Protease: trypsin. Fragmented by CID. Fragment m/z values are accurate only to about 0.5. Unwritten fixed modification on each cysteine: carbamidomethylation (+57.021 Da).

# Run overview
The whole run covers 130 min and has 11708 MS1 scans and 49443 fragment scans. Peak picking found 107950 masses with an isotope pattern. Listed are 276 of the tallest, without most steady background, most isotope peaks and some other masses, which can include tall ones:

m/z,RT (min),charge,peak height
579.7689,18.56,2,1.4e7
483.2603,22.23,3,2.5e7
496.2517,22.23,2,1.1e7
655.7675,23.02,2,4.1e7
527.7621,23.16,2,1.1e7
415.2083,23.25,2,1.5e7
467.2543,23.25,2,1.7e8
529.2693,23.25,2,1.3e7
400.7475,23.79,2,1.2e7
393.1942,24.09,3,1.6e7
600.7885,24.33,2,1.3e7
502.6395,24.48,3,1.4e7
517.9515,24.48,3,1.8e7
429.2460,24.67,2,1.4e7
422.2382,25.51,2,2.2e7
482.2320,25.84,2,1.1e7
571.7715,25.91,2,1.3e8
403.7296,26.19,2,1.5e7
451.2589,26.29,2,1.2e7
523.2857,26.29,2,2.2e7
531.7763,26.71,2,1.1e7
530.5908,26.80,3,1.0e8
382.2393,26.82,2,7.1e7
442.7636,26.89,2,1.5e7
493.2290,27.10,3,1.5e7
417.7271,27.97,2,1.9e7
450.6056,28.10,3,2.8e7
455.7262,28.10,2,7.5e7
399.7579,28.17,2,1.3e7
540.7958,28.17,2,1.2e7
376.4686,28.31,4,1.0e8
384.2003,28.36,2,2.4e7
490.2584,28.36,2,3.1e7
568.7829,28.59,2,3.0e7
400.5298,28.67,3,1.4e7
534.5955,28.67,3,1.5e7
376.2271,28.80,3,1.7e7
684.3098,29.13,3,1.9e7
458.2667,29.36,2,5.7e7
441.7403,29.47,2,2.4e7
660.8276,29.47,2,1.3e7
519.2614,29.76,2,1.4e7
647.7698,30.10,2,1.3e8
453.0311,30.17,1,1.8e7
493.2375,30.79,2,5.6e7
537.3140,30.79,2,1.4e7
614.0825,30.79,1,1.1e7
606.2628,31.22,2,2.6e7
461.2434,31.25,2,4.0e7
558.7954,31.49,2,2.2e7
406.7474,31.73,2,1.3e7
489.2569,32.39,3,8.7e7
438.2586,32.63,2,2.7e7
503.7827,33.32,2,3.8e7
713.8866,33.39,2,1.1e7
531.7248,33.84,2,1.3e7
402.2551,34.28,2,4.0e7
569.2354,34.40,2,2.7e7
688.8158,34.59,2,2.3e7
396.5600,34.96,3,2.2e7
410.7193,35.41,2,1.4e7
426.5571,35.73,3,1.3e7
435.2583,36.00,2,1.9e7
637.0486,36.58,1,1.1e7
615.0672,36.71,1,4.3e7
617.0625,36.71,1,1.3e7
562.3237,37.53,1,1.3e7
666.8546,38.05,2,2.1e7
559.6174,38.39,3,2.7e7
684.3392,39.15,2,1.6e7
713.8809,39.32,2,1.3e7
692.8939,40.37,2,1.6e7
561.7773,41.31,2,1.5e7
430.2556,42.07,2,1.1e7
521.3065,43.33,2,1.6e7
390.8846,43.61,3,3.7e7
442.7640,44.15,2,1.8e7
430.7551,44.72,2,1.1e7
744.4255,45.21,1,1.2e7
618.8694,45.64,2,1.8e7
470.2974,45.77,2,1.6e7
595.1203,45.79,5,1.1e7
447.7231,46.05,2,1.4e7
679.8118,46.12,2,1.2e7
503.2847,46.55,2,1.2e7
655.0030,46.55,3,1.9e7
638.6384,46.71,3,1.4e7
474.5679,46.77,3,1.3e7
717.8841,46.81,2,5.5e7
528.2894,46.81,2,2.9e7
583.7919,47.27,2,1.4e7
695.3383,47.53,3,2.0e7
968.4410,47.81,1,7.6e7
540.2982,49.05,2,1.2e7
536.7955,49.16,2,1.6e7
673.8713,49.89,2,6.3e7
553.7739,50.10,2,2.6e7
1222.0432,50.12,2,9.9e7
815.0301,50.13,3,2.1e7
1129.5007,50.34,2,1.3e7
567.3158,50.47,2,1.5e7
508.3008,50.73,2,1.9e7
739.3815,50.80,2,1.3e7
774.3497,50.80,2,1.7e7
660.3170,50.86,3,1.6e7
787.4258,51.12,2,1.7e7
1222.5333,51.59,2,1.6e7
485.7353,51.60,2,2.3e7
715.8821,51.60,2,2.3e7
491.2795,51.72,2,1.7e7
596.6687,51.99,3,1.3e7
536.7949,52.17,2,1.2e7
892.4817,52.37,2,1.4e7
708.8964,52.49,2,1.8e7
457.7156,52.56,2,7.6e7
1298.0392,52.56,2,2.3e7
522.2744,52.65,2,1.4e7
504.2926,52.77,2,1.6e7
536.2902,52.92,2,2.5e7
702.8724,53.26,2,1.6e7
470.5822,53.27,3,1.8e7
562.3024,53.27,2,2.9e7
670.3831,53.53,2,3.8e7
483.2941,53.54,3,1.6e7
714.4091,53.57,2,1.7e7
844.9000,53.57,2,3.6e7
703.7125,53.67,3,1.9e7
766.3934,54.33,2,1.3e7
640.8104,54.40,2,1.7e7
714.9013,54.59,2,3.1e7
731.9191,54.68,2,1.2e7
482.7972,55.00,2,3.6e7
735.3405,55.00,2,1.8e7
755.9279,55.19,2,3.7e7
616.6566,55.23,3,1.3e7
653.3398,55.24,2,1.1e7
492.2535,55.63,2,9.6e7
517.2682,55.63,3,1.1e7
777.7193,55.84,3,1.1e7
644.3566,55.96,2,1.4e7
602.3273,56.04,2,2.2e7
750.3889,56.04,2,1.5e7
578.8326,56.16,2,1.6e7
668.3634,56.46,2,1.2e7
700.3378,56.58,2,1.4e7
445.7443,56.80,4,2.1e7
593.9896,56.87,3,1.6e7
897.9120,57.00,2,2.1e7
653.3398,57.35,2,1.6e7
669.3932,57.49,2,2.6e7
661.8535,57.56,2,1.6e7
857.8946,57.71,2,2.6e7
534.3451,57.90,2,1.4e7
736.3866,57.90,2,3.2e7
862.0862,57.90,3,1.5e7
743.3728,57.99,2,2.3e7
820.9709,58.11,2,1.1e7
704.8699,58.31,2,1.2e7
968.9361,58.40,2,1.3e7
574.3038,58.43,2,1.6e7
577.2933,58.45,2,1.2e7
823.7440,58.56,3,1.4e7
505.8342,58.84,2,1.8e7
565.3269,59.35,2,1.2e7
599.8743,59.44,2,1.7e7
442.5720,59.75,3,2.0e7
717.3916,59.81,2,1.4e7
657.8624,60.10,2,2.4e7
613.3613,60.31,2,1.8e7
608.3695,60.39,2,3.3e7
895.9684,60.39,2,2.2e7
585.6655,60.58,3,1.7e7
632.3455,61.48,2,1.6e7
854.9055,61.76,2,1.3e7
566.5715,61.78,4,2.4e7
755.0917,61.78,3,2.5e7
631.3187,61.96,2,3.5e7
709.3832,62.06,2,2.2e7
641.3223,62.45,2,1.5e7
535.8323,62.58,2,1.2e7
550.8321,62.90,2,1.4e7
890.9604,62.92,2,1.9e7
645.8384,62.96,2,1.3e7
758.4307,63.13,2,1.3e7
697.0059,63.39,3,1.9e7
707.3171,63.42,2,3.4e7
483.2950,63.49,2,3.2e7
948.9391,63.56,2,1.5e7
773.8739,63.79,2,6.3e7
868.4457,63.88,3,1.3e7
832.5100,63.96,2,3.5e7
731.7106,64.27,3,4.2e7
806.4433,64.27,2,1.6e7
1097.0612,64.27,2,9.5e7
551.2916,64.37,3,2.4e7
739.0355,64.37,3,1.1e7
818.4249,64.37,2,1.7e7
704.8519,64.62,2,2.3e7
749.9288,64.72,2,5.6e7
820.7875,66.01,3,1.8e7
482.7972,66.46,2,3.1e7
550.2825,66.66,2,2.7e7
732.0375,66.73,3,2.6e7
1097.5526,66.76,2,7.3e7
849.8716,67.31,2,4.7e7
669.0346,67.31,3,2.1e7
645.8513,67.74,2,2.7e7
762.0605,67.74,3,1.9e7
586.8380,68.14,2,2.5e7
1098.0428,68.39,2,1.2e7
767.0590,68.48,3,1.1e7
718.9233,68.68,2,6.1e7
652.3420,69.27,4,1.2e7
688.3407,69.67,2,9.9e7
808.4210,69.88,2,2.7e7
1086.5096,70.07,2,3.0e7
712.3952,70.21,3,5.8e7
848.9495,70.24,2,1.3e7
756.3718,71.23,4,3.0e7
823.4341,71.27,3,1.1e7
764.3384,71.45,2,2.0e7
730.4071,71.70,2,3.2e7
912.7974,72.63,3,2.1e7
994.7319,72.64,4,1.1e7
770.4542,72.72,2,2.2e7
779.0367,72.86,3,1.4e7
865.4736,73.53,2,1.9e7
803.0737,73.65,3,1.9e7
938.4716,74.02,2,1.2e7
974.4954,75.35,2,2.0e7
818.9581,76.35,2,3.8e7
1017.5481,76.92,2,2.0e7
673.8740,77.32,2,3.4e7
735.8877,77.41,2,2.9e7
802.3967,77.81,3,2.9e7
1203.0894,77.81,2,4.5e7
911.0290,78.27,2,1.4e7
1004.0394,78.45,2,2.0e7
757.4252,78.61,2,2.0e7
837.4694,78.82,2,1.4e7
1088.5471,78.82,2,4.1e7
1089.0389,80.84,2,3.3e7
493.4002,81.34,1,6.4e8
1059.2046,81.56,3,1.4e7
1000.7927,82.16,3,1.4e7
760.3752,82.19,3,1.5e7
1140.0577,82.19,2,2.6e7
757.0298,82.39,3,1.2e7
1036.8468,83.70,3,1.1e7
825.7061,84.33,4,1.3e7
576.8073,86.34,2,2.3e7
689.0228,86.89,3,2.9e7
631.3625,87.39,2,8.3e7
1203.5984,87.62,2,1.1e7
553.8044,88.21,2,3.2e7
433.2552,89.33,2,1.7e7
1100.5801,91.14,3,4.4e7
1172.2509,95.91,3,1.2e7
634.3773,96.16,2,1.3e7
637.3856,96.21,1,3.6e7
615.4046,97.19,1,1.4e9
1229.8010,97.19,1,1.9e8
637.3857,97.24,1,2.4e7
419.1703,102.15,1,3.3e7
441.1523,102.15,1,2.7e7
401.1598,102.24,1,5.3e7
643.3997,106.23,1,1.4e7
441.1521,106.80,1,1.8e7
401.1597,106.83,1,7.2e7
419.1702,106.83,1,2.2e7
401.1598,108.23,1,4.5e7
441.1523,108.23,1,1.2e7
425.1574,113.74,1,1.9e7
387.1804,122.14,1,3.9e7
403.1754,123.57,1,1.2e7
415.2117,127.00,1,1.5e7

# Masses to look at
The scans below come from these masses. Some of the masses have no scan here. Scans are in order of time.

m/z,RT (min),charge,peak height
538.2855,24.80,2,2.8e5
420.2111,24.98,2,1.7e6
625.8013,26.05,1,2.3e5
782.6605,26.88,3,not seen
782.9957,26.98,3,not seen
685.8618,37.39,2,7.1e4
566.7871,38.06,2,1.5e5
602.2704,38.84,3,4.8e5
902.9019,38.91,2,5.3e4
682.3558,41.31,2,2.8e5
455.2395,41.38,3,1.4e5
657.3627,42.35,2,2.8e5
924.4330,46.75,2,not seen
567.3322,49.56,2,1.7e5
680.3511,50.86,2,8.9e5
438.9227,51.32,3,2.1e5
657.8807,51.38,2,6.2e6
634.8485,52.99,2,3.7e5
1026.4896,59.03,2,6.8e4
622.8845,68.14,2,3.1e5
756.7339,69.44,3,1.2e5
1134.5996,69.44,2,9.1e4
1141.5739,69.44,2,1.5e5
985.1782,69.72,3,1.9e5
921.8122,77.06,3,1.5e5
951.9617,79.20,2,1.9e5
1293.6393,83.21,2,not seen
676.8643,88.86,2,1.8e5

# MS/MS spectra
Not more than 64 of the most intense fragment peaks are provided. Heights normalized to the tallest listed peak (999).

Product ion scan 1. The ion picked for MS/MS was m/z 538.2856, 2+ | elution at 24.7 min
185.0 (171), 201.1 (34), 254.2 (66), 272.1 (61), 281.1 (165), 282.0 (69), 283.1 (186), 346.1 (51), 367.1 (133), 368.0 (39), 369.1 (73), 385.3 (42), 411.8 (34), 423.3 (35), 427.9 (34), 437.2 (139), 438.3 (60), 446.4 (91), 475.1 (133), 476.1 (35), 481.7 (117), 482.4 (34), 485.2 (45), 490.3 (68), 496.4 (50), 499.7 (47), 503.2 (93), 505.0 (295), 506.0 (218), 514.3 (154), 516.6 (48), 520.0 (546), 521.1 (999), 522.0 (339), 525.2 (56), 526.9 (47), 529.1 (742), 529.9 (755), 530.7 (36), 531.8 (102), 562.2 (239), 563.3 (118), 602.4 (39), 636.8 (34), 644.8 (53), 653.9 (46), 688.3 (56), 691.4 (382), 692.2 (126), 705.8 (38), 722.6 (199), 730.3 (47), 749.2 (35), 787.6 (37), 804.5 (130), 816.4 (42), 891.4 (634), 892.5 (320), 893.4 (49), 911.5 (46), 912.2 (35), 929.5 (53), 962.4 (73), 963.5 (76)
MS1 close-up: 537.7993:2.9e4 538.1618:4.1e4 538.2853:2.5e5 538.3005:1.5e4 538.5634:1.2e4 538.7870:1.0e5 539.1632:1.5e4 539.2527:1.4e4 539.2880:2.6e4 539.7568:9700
Putative IDs:
1) IASLESEAQK | 0.99
Fragment ions: y3 346.1, y4 475.1, y5 562.2, y6 691.4, y7 804.5, y8 891.4, y8++ 446.4, y9 962.4, y9++ 481.7, b2 185.0, b3 272.1, b4 385.3, b5 514.3, b7 730.3, b9 929.5, y8-H2O++ 437.2, b3-H2O 254.2, b4-H2O 367.1, b5-H2O 496.4, b9-H2O 911.5, precursor-H2O++ 529.1, b4-H2O iso1 368.0, y4 iso1 476.1, y5 iso1 563.3, y6 iso1 692.2, y8 iso1 892.5

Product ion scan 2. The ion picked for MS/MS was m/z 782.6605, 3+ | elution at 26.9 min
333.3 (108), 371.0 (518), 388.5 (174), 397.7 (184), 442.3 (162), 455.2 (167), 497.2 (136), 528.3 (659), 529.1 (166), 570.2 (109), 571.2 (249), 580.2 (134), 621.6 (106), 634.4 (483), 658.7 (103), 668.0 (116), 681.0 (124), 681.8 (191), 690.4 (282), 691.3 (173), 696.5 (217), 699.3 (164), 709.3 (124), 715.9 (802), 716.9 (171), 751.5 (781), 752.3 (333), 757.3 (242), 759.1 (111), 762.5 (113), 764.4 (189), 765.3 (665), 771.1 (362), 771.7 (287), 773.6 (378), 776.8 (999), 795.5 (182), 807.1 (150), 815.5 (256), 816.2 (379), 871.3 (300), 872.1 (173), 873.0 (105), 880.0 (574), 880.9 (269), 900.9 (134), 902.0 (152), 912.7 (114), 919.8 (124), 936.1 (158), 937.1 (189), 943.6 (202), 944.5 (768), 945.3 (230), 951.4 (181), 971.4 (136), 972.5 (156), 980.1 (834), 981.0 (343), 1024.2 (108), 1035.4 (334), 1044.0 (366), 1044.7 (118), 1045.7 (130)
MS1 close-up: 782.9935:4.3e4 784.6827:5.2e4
Putative IDs:
1) QMQAEQEAYNEDDEHPGAQR | 0.99
Fragment ions: y5 528.3, y6++ 333.3, y11++ 634.4, y12++ 715.9, y13++ 751.5, y14++ 816.2, y15++ 880.0, y16++ 944.5, y17++ 980.1, y18++ 1044.0, b5-H2O 570.2, b5-NH3 571.2, b6-NH3 699.3, y5 iso1 529.1

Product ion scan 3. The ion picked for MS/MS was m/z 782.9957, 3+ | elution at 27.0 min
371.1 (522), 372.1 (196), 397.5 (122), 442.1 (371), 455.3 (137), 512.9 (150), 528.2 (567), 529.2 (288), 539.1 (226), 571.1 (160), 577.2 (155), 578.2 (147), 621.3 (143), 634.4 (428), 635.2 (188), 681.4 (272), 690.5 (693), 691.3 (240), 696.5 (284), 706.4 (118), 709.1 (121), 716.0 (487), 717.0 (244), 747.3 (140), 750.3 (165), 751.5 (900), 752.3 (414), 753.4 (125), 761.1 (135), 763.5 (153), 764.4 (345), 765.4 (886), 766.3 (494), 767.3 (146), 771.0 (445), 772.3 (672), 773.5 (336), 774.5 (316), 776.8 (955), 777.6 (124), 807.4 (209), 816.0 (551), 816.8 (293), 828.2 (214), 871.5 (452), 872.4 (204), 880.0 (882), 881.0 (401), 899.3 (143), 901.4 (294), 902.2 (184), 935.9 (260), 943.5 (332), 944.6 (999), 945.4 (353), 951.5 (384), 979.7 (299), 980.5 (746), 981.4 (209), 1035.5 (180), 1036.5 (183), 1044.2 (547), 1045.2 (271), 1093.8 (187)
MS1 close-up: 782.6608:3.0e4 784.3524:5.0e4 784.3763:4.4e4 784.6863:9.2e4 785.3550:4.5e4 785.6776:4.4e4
Putative IDs:
1) QMQAEQEAYNEDDEHPGAQR at M+1 | 0.95
Fragment ions: y5 528.2, y8++ 455.3, y9++ 512.9, y10++ 577.2, y11++ 634.4, y12++ 716.0, y13++ 751.5, y14++ 816.0, y15++ 880.0, y16++ 944.6, y18++ 1044.2, y18+++ 696.5, b5-NH3 571.1, b7-NH3 828.2, b8-NH3 899.3

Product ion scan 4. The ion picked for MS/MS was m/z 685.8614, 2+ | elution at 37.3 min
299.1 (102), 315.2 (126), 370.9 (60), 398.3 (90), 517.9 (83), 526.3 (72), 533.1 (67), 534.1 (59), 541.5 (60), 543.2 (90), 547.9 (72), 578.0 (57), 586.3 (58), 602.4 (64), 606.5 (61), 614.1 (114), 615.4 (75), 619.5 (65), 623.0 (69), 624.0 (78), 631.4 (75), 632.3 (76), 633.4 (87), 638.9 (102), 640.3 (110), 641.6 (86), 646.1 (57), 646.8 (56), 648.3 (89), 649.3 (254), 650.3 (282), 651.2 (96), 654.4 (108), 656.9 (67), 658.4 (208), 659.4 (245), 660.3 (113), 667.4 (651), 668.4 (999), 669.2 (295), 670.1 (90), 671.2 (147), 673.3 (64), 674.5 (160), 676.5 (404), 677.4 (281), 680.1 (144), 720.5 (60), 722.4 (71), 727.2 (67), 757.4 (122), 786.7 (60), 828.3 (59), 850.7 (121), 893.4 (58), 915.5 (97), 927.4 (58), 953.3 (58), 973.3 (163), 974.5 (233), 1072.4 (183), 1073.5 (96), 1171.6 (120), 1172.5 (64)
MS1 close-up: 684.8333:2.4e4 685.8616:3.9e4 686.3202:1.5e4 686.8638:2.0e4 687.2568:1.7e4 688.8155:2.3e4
Putative IDs:
1) AQVVSEVDVEAPK | 0.99
Fragment ions: y3 315.2, y5 543.2, y6 658.4, y7 757.4, y9 973.3, y10 1072.4, y11 1171.6, y12++ 650.3, b3 299.1, b4 398.3, b6 614.1, b8 828.3, b9 927.4, y5-NH3 526.3, y6-H2O 640.3, precursor-H2O++ 676.5, y10 iso1 1073.5, y11 iso1 1172.5

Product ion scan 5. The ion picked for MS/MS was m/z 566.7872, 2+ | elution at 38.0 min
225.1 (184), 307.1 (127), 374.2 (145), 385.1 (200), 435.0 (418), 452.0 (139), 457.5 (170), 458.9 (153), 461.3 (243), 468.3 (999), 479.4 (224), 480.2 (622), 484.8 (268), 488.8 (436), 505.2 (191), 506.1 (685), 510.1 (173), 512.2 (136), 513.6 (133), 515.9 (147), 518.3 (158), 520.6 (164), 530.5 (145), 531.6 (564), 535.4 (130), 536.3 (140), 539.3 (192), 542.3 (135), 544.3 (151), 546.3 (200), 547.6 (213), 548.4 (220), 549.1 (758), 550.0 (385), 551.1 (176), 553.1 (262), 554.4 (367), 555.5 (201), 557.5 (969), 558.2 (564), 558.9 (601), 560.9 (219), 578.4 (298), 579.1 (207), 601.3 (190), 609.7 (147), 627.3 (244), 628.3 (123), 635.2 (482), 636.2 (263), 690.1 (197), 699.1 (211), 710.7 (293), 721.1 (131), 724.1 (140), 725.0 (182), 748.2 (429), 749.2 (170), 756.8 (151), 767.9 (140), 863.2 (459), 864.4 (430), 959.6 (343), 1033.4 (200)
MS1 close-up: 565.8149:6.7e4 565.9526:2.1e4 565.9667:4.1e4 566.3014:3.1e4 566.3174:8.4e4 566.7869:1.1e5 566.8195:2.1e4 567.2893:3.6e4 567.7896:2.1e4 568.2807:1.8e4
Putative IDs:
1) VGIDLEAGACK | 0.99
Fragment ions: y2 307.1, y4 435.0, y5 506.1, y6 635.2, y7 748.2, y8 863.2, y9++ 488.8, y10 1033.4, b4 385.1, b6 627.3, precursor-H2O++ 557.5, b6 iso1 628.3, y6 iso1 636.2, y7 iso1 749.2

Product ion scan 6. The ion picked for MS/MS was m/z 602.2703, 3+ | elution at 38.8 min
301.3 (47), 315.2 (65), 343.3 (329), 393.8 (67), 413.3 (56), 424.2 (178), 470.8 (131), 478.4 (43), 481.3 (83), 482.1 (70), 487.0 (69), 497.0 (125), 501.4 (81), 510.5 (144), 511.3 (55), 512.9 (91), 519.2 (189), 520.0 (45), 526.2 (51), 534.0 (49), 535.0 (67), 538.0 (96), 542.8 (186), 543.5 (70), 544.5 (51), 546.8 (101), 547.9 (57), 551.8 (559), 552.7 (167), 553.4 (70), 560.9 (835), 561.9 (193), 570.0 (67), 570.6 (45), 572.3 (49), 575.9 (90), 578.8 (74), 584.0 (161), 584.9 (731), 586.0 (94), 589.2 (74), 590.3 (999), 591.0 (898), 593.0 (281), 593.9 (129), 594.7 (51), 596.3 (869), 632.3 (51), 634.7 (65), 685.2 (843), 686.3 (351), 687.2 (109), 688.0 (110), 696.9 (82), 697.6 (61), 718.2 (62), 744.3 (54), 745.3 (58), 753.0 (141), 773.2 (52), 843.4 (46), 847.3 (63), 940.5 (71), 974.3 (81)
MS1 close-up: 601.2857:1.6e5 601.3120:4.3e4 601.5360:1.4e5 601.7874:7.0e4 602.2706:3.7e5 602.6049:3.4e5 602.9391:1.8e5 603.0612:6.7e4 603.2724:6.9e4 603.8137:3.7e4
Putative IDs:
1) MTHNSFEDGTPTWGPK | 0.90
Fragment ions: y3 301.3, y6 685.2, y6++ 343.3, y8 843.4, b7 847.3, b7++ 424.2, b9++ 510.5, b10++ 560.9, b13++ 753.0, y9-H2O++ 470.8, b9-H2O++ 501.4, b10-H2O++ 551.8, precursor-H2O+++ 596.3, y6 iso1 686.3

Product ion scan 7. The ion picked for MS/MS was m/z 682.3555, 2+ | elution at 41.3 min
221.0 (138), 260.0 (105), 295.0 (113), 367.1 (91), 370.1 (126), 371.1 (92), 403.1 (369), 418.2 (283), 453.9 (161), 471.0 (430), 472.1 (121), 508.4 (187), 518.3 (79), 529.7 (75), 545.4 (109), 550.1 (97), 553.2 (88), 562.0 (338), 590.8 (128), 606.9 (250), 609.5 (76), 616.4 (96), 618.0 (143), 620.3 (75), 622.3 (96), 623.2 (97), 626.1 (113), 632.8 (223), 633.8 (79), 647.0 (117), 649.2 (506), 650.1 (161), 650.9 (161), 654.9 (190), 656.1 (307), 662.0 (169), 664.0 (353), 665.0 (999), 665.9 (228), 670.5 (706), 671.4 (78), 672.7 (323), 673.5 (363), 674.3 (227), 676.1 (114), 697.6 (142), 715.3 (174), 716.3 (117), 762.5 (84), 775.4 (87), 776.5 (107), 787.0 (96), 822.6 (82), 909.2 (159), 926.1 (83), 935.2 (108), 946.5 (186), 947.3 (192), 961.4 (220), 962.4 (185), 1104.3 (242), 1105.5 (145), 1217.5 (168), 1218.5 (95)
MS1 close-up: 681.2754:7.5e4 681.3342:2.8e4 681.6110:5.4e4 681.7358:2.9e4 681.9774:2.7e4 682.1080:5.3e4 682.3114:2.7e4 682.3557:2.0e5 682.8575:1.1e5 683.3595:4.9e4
Putative IDs:
1) RMDFVPAESAIK | 0.99
Fragment ions: y4 418.2, y7 715.3, y9 961.4, b3 403.1, b4 550.1, b5 649.2, b8 946.5, b10 1104.3, b11 1217.5, b11++ 609.5, y10-H2O++ 529.7, a2 or y2 260.0, precursor-H2O++ 673.5, b5 iso1 650.1, b10 iso1 1105.5, b11 iso1 1218.5

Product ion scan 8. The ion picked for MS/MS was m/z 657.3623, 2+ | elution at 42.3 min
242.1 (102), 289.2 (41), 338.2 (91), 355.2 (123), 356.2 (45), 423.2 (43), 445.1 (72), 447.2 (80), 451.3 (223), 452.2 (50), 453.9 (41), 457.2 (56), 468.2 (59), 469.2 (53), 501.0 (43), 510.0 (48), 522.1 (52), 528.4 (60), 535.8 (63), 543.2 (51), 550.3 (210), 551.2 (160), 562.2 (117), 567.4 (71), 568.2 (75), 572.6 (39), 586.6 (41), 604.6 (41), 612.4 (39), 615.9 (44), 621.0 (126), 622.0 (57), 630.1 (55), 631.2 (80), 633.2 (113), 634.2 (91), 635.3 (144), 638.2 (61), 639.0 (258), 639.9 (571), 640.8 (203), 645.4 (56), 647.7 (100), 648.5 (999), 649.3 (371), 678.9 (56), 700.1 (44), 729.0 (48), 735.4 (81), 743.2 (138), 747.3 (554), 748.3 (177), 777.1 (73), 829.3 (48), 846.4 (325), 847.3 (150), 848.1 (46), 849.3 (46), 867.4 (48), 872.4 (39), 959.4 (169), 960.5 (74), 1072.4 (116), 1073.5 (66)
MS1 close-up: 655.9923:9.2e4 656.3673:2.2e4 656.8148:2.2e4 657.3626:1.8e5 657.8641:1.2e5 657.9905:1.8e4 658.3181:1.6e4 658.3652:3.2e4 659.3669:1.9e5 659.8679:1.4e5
Putative IDs:
1) QLLLVNADGTNR | 0.99
Fragment ions: y2 289.2, y4 447.2, y5 562.2, y6 633.2, y7 747.3, y8 846.4, y9 959.4, y10 1072.4, b2 242.1, b3 355.2, b4 468.2, b5 567.4, b8 867.4, y8-NH3 829.3, b3-NH3 338.2, b4-NH3 451.3, b5-NH3 550.3, b7-NH3 735.4, precursor-H2O++ 648.5, b4-NH3 iso1 452.2, y7 iso1 748.3, y8 iso1 847.3, y9 iso1 960.5, y10 iso1 1073.5

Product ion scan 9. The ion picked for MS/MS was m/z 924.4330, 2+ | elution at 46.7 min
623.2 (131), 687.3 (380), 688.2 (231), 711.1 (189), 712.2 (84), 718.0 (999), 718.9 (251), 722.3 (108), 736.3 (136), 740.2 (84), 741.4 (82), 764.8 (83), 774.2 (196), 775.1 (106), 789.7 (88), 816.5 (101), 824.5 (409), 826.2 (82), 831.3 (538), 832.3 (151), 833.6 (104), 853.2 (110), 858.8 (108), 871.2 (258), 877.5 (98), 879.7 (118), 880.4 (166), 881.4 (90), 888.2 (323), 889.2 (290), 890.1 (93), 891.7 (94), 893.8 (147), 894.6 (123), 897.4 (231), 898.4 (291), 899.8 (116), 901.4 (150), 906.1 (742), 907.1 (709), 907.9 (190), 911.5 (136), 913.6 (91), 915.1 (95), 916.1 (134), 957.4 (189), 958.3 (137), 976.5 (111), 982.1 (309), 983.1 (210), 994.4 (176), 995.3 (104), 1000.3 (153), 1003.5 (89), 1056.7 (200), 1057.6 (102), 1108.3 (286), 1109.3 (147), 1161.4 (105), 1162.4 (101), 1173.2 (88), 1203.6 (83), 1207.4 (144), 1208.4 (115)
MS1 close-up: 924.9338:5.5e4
Putative IDs:
1) SLGYGYVNYGSPQDATR | 0.99
Fragment ions: y6 687.3, y7 774.2, y8 831.3, y9 994.4, y10 1108.3, y11 1207.4, y15++ 824.5, b7 740.2, b11 1161.4, b6-H2O 623.2, b7-H2O 722.3, b9-NH3 1000.3, y7 iso1 775.1, y8 iso1 832.3, y9 iso1 995.3, y10 iso1 1109.3, y11 iso1 1208.4

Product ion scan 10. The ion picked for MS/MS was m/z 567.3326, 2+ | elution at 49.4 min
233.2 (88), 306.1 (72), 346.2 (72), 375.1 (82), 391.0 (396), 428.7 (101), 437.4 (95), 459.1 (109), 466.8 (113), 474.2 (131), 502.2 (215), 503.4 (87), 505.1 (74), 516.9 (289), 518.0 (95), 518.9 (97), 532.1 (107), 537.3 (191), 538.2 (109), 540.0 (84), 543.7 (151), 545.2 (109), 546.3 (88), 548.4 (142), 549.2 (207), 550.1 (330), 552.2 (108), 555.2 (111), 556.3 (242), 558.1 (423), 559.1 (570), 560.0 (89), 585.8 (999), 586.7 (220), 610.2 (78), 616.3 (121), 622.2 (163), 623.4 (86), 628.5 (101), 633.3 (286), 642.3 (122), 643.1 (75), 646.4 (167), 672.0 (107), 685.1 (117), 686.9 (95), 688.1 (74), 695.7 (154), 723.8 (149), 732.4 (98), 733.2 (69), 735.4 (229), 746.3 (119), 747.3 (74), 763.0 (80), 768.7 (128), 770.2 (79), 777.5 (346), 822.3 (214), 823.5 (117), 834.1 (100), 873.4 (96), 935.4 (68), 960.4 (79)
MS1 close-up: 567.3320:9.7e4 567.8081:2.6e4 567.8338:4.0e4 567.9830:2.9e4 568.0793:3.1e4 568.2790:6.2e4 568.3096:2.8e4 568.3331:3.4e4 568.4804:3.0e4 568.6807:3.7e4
Putative IDs:
1) TPLSIYLAQK | 0.90
Fragment ions: y3 346.2, y4 459.1, y5 622.2, y6 735.4, y7 822.3, y8 935.4, y9++ 516.9, b7-H2O 770.2, precursor-H2O++ 558.1, precursor-NH3++ 559.1, y5 iso1 623.4, y7 iso1 823.5

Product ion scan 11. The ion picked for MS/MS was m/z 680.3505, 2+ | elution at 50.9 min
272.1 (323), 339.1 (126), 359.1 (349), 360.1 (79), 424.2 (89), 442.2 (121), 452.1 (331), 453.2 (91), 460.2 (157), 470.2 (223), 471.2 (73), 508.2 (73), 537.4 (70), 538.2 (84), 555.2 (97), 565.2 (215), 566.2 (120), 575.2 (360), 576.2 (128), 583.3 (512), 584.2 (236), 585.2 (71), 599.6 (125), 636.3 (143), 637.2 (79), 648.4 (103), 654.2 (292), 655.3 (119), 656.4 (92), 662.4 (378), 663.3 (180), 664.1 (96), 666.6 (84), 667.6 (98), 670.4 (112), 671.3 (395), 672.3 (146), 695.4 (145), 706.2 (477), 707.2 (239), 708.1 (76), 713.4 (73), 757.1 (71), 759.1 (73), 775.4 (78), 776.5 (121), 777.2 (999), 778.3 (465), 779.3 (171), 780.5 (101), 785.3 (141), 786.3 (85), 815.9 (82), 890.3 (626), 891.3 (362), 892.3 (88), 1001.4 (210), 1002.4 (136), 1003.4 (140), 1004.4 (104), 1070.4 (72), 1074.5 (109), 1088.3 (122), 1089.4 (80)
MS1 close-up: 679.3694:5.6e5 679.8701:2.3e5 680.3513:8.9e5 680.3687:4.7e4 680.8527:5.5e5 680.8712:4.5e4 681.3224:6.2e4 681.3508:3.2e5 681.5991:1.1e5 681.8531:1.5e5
Putative IDs:
1) EGVALIAMDTSPR | 0.99
Fragment ions: y2 272.1, y3 359.1, y4 460.2, y5 575.2, y6 706.2, y7 777.2, y8 890.3, y9 1003.4, y10 1074.5, b5 470.2, b6 583.3, b7 654.2, b8 785.3, b10 1001.4, b11 1088.3, b4-H2O 339.1, b5-H2O 452.1, b6-H2O 565.2, b7-H2O 636.3, b11-H2O 1070.4, a5 442.2, precursor-H2O++ 671.3, y3 iso1 360.1, b5-H2O iso1 453.2, b5 iso1 471.2, y5 iso1 576.2, b6 iso1 584.2, b7-H2O iso1 637.2, b7 iso1 655.3, y6 iso1 707.2, y7 iso1 778.3, b8 iso1 786.3, y8 iso1 891.3, b10 iso1 1002.4, y9 iso1 1004.4, b11 iso1 1089.4

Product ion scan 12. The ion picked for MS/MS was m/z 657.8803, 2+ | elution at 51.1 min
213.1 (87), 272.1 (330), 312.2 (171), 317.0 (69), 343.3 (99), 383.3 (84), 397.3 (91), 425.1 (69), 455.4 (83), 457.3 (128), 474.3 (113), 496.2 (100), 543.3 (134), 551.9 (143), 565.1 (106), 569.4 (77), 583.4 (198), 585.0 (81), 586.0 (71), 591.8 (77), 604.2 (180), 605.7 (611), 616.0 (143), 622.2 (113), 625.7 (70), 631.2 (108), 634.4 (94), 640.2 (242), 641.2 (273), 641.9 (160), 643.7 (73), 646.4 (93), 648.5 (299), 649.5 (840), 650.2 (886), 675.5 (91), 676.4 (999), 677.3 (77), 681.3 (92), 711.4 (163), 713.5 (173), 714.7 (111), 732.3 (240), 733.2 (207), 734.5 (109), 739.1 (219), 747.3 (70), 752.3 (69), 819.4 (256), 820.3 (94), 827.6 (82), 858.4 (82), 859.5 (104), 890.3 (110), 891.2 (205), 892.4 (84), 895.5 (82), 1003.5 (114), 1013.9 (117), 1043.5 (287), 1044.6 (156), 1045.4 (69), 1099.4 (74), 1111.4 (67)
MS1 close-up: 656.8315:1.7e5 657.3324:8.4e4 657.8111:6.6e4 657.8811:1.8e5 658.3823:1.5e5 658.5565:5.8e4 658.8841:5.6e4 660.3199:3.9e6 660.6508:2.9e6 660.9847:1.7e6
Putative IDs:
1) LVVIASGAFNAPR | 0.99
Fragment ions: y2 272.1, y3 343.3, y4 457.3, y5 604.2, y7 732.3, y8 819.4, y9 890.3, y10 1003.5, y11++ 551.9, b2 213.1, b3 312.2, b4 425.1, b5 496.2, b6 583.4, b7 640.2, b8 711.4, b9 858.4, b11 1043.5, b7-H2O 622.2, a4 397.3, y8 iso1 820.3, b11 iso1 1044.6

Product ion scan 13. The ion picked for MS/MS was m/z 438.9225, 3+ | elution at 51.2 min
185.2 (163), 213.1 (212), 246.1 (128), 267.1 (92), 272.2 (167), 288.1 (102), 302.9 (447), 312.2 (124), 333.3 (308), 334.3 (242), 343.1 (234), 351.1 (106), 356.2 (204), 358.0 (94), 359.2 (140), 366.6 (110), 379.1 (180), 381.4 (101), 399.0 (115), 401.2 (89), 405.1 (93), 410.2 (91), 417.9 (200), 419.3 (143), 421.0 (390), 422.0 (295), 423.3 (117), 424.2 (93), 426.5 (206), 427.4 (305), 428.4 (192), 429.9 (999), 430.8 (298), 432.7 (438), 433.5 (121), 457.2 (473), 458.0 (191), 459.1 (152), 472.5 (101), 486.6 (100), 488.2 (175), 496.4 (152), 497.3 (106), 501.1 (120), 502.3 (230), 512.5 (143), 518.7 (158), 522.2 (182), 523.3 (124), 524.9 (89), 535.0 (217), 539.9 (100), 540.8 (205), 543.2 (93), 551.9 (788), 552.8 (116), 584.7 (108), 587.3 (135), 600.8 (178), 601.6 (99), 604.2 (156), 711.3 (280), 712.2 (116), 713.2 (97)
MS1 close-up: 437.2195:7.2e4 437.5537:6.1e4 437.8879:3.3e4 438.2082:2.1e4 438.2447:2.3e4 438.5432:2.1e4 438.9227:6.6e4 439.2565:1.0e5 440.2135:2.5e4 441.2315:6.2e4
Same neutral mass as scan 12, at another charge and at about the same time. The peaks in common include scan 12's b3, b5, b8, y2, y3, y4, y5 and y11++.
Putative IDs:
1) LVVIASGAFNAPR | 0.99
Fragment ions: y2 272.2, y3 343.1, y4 457.2, y5 604.2, y5++ 302.9, y7++ 366.6, y8++ 410.2, y10++ 502.3, y11++ 551.9, b2 213.1, b3 312.2, b5 496.4, b8 711.3, b8++ 356.2, b9++ 429.9, b11++ 522.2, b9-H2O++ 421.0, y4 iso1 458.0, b8 iso1 712.2

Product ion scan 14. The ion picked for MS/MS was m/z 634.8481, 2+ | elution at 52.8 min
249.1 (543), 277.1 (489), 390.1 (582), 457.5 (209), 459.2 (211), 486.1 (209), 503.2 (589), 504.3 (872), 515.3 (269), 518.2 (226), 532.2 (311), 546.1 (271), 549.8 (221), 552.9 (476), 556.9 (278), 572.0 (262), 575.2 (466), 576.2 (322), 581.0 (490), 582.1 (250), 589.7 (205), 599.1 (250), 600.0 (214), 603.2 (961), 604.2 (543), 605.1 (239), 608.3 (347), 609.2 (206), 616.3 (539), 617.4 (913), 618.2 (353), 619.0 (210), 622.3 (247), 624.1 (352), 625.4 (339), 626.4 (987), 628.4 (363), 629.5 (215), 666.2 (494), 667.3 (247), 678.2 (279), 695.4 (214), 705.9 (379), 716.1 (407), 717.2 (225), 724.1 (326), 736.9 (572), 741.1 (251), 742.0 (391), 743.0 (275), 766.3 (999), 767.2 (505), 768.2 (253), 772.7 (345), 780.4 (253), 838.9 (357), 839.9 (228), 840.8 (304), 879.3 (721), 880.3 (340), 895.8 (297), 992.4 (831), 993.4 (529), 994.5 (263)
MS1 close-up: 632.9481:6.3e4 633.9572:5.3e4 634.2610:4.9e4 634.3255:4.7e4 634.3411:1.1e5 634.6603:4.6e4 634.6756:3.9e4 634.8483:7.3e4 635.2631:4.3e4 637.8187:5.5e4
Putative IDs:
1) YIILYGGDNLK | 0.99
Fragment ions: y5 546.1, y6 603.2, y7 766.3, y8 879.3, y9 992.4, b2 277.1, b3 390.1, b4 503.2, b5 666.2, b7 780.4, a2 249.1, precursor-H2O++ 625.4, b5 iso1 667.3, y7 iso1 767.2, y8 iso1 880.3, y9 iso1 993.4

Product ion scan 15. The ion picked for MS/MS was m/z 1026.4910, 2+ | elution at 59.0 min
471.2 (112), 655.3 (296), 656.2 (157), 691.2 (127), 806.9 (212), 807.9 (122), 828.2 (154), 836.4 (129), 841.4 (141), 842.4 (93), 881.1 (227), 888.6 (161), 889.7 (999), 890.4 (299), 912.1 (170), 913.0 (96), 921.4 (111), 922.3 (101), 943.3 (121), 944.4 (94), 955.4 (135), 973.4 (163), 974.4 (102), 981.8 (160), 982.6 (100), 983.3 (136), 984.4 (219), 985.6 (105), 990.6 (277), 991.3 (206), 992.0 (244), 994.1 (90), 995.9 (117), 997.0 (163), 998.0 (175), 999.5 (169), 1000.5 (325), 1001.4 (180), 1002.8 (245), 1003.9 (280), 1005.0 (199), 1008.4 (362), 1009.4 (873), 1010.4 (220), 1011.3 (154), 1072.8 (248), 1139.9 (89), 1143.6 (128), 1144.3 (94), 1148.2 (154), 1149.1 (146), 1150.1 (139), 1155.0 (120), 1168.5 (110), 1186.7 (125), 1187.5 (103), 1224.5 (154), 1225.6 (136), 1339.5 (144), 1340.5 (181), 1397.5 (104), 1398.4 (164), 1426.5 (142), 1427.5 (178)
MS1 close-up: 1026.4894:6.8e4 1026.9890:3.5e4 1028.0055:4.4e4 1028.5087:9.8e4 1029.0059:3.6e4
Putative IDs:
1) YLYWSN(deam)GPQTGEPSPLNK | 0.70
2) YLYWSNGPQ(deam)TGEPSPLNK | 0.15
Fragment ions, assuming the first: y4 471.2, y6 655.3, y8 841.4, y12 1224.5, y13 1339.5, y14 1426.5, y15++ 806.9, y16++ 888.6, b6 828.2, b12 1397.5, y6 iso1 656.2, y8 iso1 842.4, y12 iso1 1225.6

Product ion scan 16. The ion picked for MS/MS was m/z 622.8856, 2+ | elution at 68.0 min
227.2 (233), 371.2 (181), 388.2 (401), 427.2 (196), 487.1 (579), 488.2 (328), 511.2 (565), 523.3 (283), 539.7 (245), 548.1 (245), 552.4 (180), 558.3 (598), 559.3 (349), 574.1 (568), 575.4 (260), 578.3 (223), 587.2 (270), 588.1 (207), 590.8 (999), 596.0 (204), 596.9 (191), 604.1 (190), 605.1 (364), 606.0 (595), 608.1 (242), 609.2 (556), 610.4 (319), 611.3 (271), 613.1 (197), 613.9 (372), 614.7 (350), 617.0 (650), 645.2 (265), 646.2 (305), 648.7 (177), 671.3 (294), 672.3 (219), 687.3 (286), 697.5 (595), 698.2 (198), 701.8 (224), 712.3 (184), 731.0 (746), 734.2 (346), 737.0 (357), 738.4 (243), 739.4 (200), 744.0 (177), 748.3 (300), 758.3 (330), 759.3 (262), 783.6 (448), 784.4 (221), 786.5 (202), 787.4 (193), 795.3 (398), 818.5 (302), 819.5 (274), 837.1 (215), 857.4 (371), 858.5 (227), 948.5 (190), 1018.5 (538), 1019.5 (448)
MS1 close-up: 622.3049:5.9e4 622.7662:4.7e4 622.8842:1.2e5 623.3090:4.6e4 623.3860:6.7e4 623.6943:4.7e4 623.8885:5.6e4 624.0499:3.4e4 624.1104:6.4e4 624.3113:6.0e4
Putative IDs:
1) ILAEFIAVQLK | 0.99
Fragment ions: y3 388.2, y4 487.1, y5 558.3, y6 671.3, y7 818.5, y9 1018.5, b2 227.2, b4 427.2, b6 687.3, b7 758.3, b8 857.4, precursor-H2O++ 613.9, b8 iso1 858.5

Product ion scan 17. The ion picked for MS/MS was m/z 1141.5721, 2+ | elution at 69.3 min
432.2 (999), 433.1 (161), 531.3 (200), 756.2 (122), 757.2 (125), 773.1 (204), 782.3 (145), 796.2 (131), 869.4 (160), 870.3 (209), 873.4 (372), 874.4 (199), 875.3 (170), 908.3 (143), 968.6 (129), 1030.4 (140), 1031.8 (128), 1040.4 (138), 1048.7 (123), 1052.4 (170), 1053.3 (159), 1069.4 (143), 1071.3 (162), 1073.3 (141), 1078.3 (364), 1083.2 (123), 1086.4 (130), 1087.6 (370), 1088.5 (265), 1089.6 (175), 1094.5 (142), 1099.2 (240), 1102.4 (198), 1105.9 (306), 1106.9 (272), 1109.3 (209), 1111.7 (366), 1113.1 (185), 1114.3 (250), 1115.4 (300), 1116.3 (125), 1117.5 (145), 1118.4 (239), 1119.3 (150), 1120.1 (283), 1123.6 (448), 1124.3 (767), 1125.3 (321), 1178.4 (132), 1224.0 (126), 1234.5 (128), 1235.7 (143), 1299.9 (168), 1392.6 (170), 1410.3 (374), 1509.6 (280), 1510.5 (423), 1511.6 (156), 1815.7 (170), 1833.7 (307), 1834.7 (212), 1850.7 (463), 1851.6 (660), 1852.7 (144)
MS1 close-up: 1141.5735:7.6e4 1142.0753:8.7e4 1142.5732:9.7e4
Putative IDs:
1) LDTESNISSTFTINDIVPSTK | 0.90
Fragment ions: y4 432.2, y5 531.3, y8 873.4, y10 1087.6, y11 1234.5, y14 1509.6, b7 773.1, b17 1850.7, y10-H2O 1069.4, b7-NH3 756.2, b10-H2O 1030.4, b11-NH3 1178.4, b13-NH3 1392.6, b17-NH3 1833.7, y4 iso1 433.1, y8 iso1 874.4, y10 iso1 1088.5, b17-NH3 iso1 1834.7

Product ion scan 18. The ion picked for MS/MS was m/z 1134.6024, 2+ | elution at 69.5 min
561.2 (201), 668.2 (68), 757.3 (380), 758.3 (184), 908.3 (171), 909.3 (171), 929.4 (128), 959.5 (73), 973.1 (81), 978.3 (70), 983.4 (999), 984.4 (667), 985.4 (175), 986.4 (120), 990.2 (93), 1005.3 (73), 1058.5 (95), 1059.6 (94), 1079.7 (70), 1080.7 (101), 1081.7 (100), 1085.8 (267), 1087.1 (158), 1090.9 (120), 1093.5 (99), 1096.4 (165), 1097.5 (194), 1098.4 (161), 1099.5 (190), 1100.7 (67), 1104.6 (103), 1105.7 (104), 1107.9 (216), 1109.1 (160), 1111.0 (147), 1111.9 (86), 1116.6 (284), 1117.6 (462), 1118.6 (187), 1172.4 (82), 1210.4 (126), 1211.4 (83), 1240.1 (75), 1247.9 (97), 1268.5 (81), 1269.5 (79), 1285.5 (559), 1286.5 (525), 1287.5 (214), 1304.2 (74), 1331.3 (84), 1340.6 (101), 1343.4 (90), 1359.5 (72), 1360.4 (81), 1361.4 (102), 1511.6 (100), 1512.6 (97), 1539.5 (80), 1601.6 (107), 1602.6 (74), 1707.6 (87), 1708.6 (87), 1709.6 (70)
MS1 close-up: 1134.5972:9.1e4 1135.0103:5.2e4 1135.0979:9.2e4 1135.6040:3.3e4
Putative IDs:
1) IQVVERGFENLPEPVDVTAR | 0.85
Fragment ions: y5 561.2, y7 757.3, y9 983.4, y10 1096.4, y11 1210.4, b8 929.4, b9 1058.5, b10 1172.4, b11 1285.5, b13 1511.6, b15 1707.6, b11-NH3 1268.5, y7 iso1 758.3, y9 iso1 984.4, y11 iso1 1211.4, b11-NH3 iso1 1269.5, b11 iso1 1286.5, b13 iso1 1512.6, b15 iso1 1708.6

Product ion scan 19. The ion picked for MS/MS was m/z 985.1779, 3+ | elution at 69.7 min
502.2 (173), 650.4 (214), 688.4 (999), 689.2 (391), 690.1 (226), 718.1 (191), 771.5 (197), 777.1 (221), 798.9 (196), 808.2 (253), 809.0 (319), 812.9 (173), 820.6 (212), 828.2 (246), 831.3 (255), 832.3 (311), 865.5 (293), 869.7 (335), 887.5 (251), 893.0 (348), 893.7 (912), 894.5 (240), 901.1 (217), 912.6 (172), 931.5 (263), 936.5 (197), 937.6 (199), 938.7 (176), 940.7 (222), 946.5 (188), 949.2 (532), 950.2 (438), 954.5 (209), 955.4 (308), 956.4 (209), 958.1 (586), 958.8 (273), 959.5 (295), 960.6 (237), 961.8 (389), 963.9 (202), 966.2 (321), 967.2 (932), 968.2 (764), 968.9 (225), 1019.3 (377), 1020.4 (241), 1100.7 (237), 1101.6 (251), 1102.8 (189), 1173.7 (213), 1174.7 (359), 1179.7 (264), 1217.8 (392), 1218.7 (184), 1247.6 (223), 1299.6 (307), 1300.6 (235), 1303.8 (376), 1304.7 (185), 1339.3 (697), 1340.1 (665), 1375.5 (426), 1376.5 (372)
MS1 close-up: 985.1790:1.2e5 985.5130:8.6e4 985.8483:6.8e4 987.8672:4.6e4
Putative IDs:
1) YLAGDSFTLADLHHLPALHYLTGTQAK | 0.90
Fragment ions: y12 1299.6, y12++ 650.4, y17++ 958.1, y20++ 1100.7, y22++ 1217.8, y24++ 1303.8, y24+++ 869.7, y25++ 1339.3, b14++ 771.5, b15++ 828.2, b5-H2O 502.2, b18-H2O++ 959.5, y12 iso1 1300.6

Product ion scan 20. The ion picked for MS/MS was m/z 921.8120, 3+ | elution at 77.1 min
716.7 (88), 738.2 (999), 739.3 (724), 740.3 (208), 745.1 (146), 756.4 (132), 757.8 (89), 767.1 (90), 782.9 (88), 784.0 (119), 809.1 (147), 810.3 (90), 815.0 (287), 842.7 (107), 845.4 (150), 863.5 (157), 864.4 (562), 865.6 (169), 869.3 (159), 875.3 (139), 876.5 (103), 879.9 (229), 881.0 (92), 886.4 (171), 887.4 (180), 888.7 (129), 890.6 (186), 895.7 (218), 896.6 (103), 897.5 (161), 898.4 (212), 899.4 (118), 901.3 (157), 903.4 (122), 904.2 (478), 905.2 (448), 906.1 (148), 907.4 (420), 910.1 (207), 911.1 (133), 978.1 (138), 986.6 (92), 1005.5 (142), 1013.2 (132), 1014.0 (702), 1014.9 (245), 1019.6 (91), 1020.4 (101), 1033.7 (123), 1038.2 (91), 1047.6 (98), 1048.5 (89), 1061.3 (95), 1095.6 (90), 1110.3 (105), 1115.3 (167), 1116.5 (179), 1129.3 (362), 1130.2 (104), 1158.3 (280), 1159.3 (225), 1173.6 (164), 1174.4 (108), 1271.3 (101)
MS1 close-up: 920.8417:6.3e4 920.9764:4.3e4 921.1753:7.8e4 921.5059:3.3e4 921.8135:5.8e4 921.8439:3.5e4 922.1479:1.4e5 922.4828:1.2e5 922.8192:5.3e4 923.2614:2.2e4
Putative IDs:
1) FAPDQSVEQLGVSGVLVLDAPPDGPAGK | 0.55
Fragment ions: y8 738.2, b15++ 757.8, b17++ 864.4, b19++ 978.1, b20++ 1014.0

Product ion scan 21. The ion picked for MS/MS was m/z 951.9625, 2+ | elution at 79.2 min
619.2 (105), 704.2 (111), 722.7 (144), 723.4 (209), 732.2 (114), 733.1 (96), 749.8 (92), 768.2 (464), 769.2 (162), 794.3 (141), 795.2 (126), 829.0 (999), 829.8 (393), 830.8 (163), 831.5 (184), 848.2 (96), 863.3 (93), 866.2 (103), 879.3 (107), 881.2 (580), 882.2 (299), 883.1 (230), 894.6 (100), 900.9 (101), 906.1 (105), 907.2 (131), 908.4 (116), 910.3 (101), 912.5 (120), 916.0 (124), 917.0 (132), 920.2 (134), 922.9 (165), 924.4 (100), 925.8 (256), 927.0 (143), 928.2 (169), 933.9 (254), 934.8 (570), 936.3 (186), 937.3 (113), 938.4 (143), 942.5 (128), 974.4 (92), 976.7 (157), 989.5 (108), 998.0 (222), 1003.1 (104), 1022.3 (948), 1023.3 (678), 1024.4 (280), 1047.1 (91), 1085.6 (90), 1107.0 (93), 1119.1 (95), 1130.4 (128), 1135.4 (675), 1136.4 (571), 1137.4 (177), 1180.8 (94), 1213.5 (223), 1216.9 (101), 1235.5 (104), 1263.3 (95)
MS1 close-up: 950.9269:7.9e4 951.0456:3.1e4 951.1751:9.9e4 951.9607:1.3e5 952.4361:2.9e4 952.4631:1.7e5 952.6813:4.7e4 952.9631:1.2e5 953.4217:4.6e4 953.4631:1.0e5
Putative IDs:
1) DMPDPLVLPGCMPLYGK | 0.90
Fragment ions: y9 1022.3, y10 1135.4, y15++ 829.0, y16++ 894.6, b7 768.2, b8 881.2, b8-H2O 863.3, b7 iso1 769.2, b8 iso1 882.2, y9 iso1 1023.3, y10 iso1 1136.4

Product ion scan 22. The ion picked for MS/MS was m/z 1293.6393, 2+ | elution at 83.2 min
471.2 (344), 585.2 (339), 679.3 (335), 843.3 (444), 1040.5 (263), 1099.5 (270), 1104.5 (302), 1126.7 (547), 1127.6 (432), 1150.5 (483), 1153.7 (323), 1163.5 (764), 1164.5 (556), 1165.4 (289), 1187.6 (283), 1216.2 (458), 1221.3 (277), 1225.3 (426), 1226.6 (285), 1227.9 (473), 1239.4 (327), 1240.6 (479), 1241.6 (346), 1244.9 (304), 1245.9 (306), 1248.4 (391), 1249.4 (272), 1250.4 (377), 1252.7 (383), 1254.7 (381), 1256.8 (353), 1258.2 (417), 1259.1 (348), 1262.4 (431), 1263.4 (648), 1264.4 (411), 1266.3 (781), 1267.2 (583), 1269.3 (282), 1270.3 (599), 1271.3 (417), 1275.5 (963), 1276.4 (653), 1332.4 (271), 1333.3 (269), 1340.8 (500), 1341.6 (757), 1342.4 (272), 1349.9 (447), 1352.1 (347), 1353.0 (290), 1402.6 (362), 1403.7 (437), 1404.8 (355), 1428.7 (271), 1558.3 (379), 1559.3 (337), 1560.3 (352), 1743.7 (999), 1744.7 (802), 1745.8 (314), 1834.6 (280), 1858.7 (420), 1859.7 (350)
Putative IDs:
1) LGNALMQDPSMSGMLENLVNPVQK | 0.90
Fragment ions: y4 471.2, y5 585.2, y9 1040.5, y10 1153.7, y12 1341.6, y13 1428.7, y16 1743.7, y17 1858.7, b8 843.3, y12 iso1 1342.4, y16 iso1 1744.7, y17 iso1 1859.7

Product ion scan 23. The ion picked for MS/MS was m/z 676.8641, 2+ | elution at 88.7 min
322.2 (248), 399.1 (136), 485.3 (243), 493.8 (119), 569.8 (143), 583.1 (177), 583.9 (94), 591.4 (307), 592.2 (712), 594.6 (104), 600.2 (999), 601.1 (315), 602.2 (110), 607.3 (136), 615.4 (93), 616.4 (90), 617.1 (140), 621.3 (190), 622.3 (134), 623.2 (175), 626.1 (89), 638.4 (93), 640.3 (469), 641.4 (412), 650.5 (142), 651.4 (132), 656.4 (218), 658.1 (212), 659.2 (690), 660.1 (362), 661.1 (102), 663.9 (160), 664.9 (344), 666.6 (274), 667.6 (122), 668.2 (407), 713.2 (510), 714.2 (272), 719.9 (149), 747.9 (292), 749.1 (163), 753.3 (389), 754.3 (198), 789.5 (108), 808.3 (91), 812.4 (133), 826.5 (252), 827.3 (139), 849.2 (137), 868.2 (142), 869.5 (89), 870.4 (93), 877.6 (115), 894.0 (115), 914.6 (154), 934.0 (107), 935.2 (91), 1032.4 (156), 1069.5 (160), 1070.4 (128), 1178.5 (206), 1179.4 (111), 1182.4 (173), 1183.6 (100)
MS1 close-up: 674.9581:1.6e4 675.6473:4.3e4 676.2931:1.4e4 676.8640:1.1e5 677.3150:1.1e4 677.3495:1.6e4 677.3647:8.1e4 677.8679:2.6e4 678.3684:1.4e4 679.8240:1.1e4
Putative IDs:
1) AVLDQLLDYFR | 0.99
Fragment ions: y2 322.2, y3 485.3, y4 600.2, y5 713.2, y6 826.5, y8 1069.5, y9 1182.4, y9++ 592.2, b4 399.1, b6 640.3, b7 753.3, b8 868.2, b10 1178.5, b6-NH3 623.2, precursor-H2O++ 668.2, y4 iso1 601.1, y5 iso1 714.2, b7 iso1 754.3, y6 iso1 827.3, y8 iso1 1070.4, b10 iso1 1179.4

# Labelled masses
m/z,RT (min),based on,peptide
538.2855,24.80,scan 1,IASLESEAQK
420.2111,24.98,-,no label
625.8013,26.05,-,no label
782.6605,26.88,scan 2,QMQAEQEAYNEDDEHPGAQR
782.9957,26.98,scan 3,QMQAEQEAYNEDDEHPGAQR at M+1
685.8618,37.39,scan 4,AQVVSEVDVEAPK
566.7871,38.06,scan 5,VGIDLEAGACK
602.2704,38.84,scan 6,MTHNSFEDGTPTWGPK
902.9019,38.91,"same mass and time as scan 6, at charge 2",MTHNSFEDGTPTWGPK
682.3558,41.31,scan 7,RMDFVPAESAIK
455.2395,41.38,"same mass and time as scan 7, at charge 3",RMDFVPAESAIK
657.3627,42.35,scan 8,QLLLVNADGTNR
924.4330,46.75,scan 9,SLGYGYVNYGSPQDATR
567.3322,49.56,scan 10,TPLSIYLAQK
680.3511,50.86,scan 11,EGVALIAMDTSPR
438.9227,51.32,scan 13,LVVIASGAFNAPR
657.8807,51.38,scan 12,LVVIASGAFNAPR
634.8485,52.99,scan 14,YIILYGGDNLK
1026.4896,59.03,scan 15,YLYWSN(deam)GPQTGEPSPLNK (site uncertain)
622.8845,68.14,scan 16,ILAEFIAVQLK
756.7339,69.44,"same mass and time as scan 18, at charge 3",IQVVERGFENLPEPVDVTAR
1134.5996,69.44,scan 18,IQVVERGFENLPEPVDVTAR
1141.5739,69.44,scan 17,LDTESNISSTFTINDIVPSTK
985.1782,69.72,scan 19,YLAGDSFTLADLHHLPALHYLTGTQAK
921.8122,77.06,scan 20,FAPDQSVEQLGVSGVLVLDAPPDGPAGK (uncertain)
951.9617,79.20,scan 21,DMPDPLVLPGCMPLYGK
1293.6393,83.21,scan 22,LGNALMQDPSMSGMLENLVNPVQK
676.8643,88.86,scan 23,AVLDQLLDYFR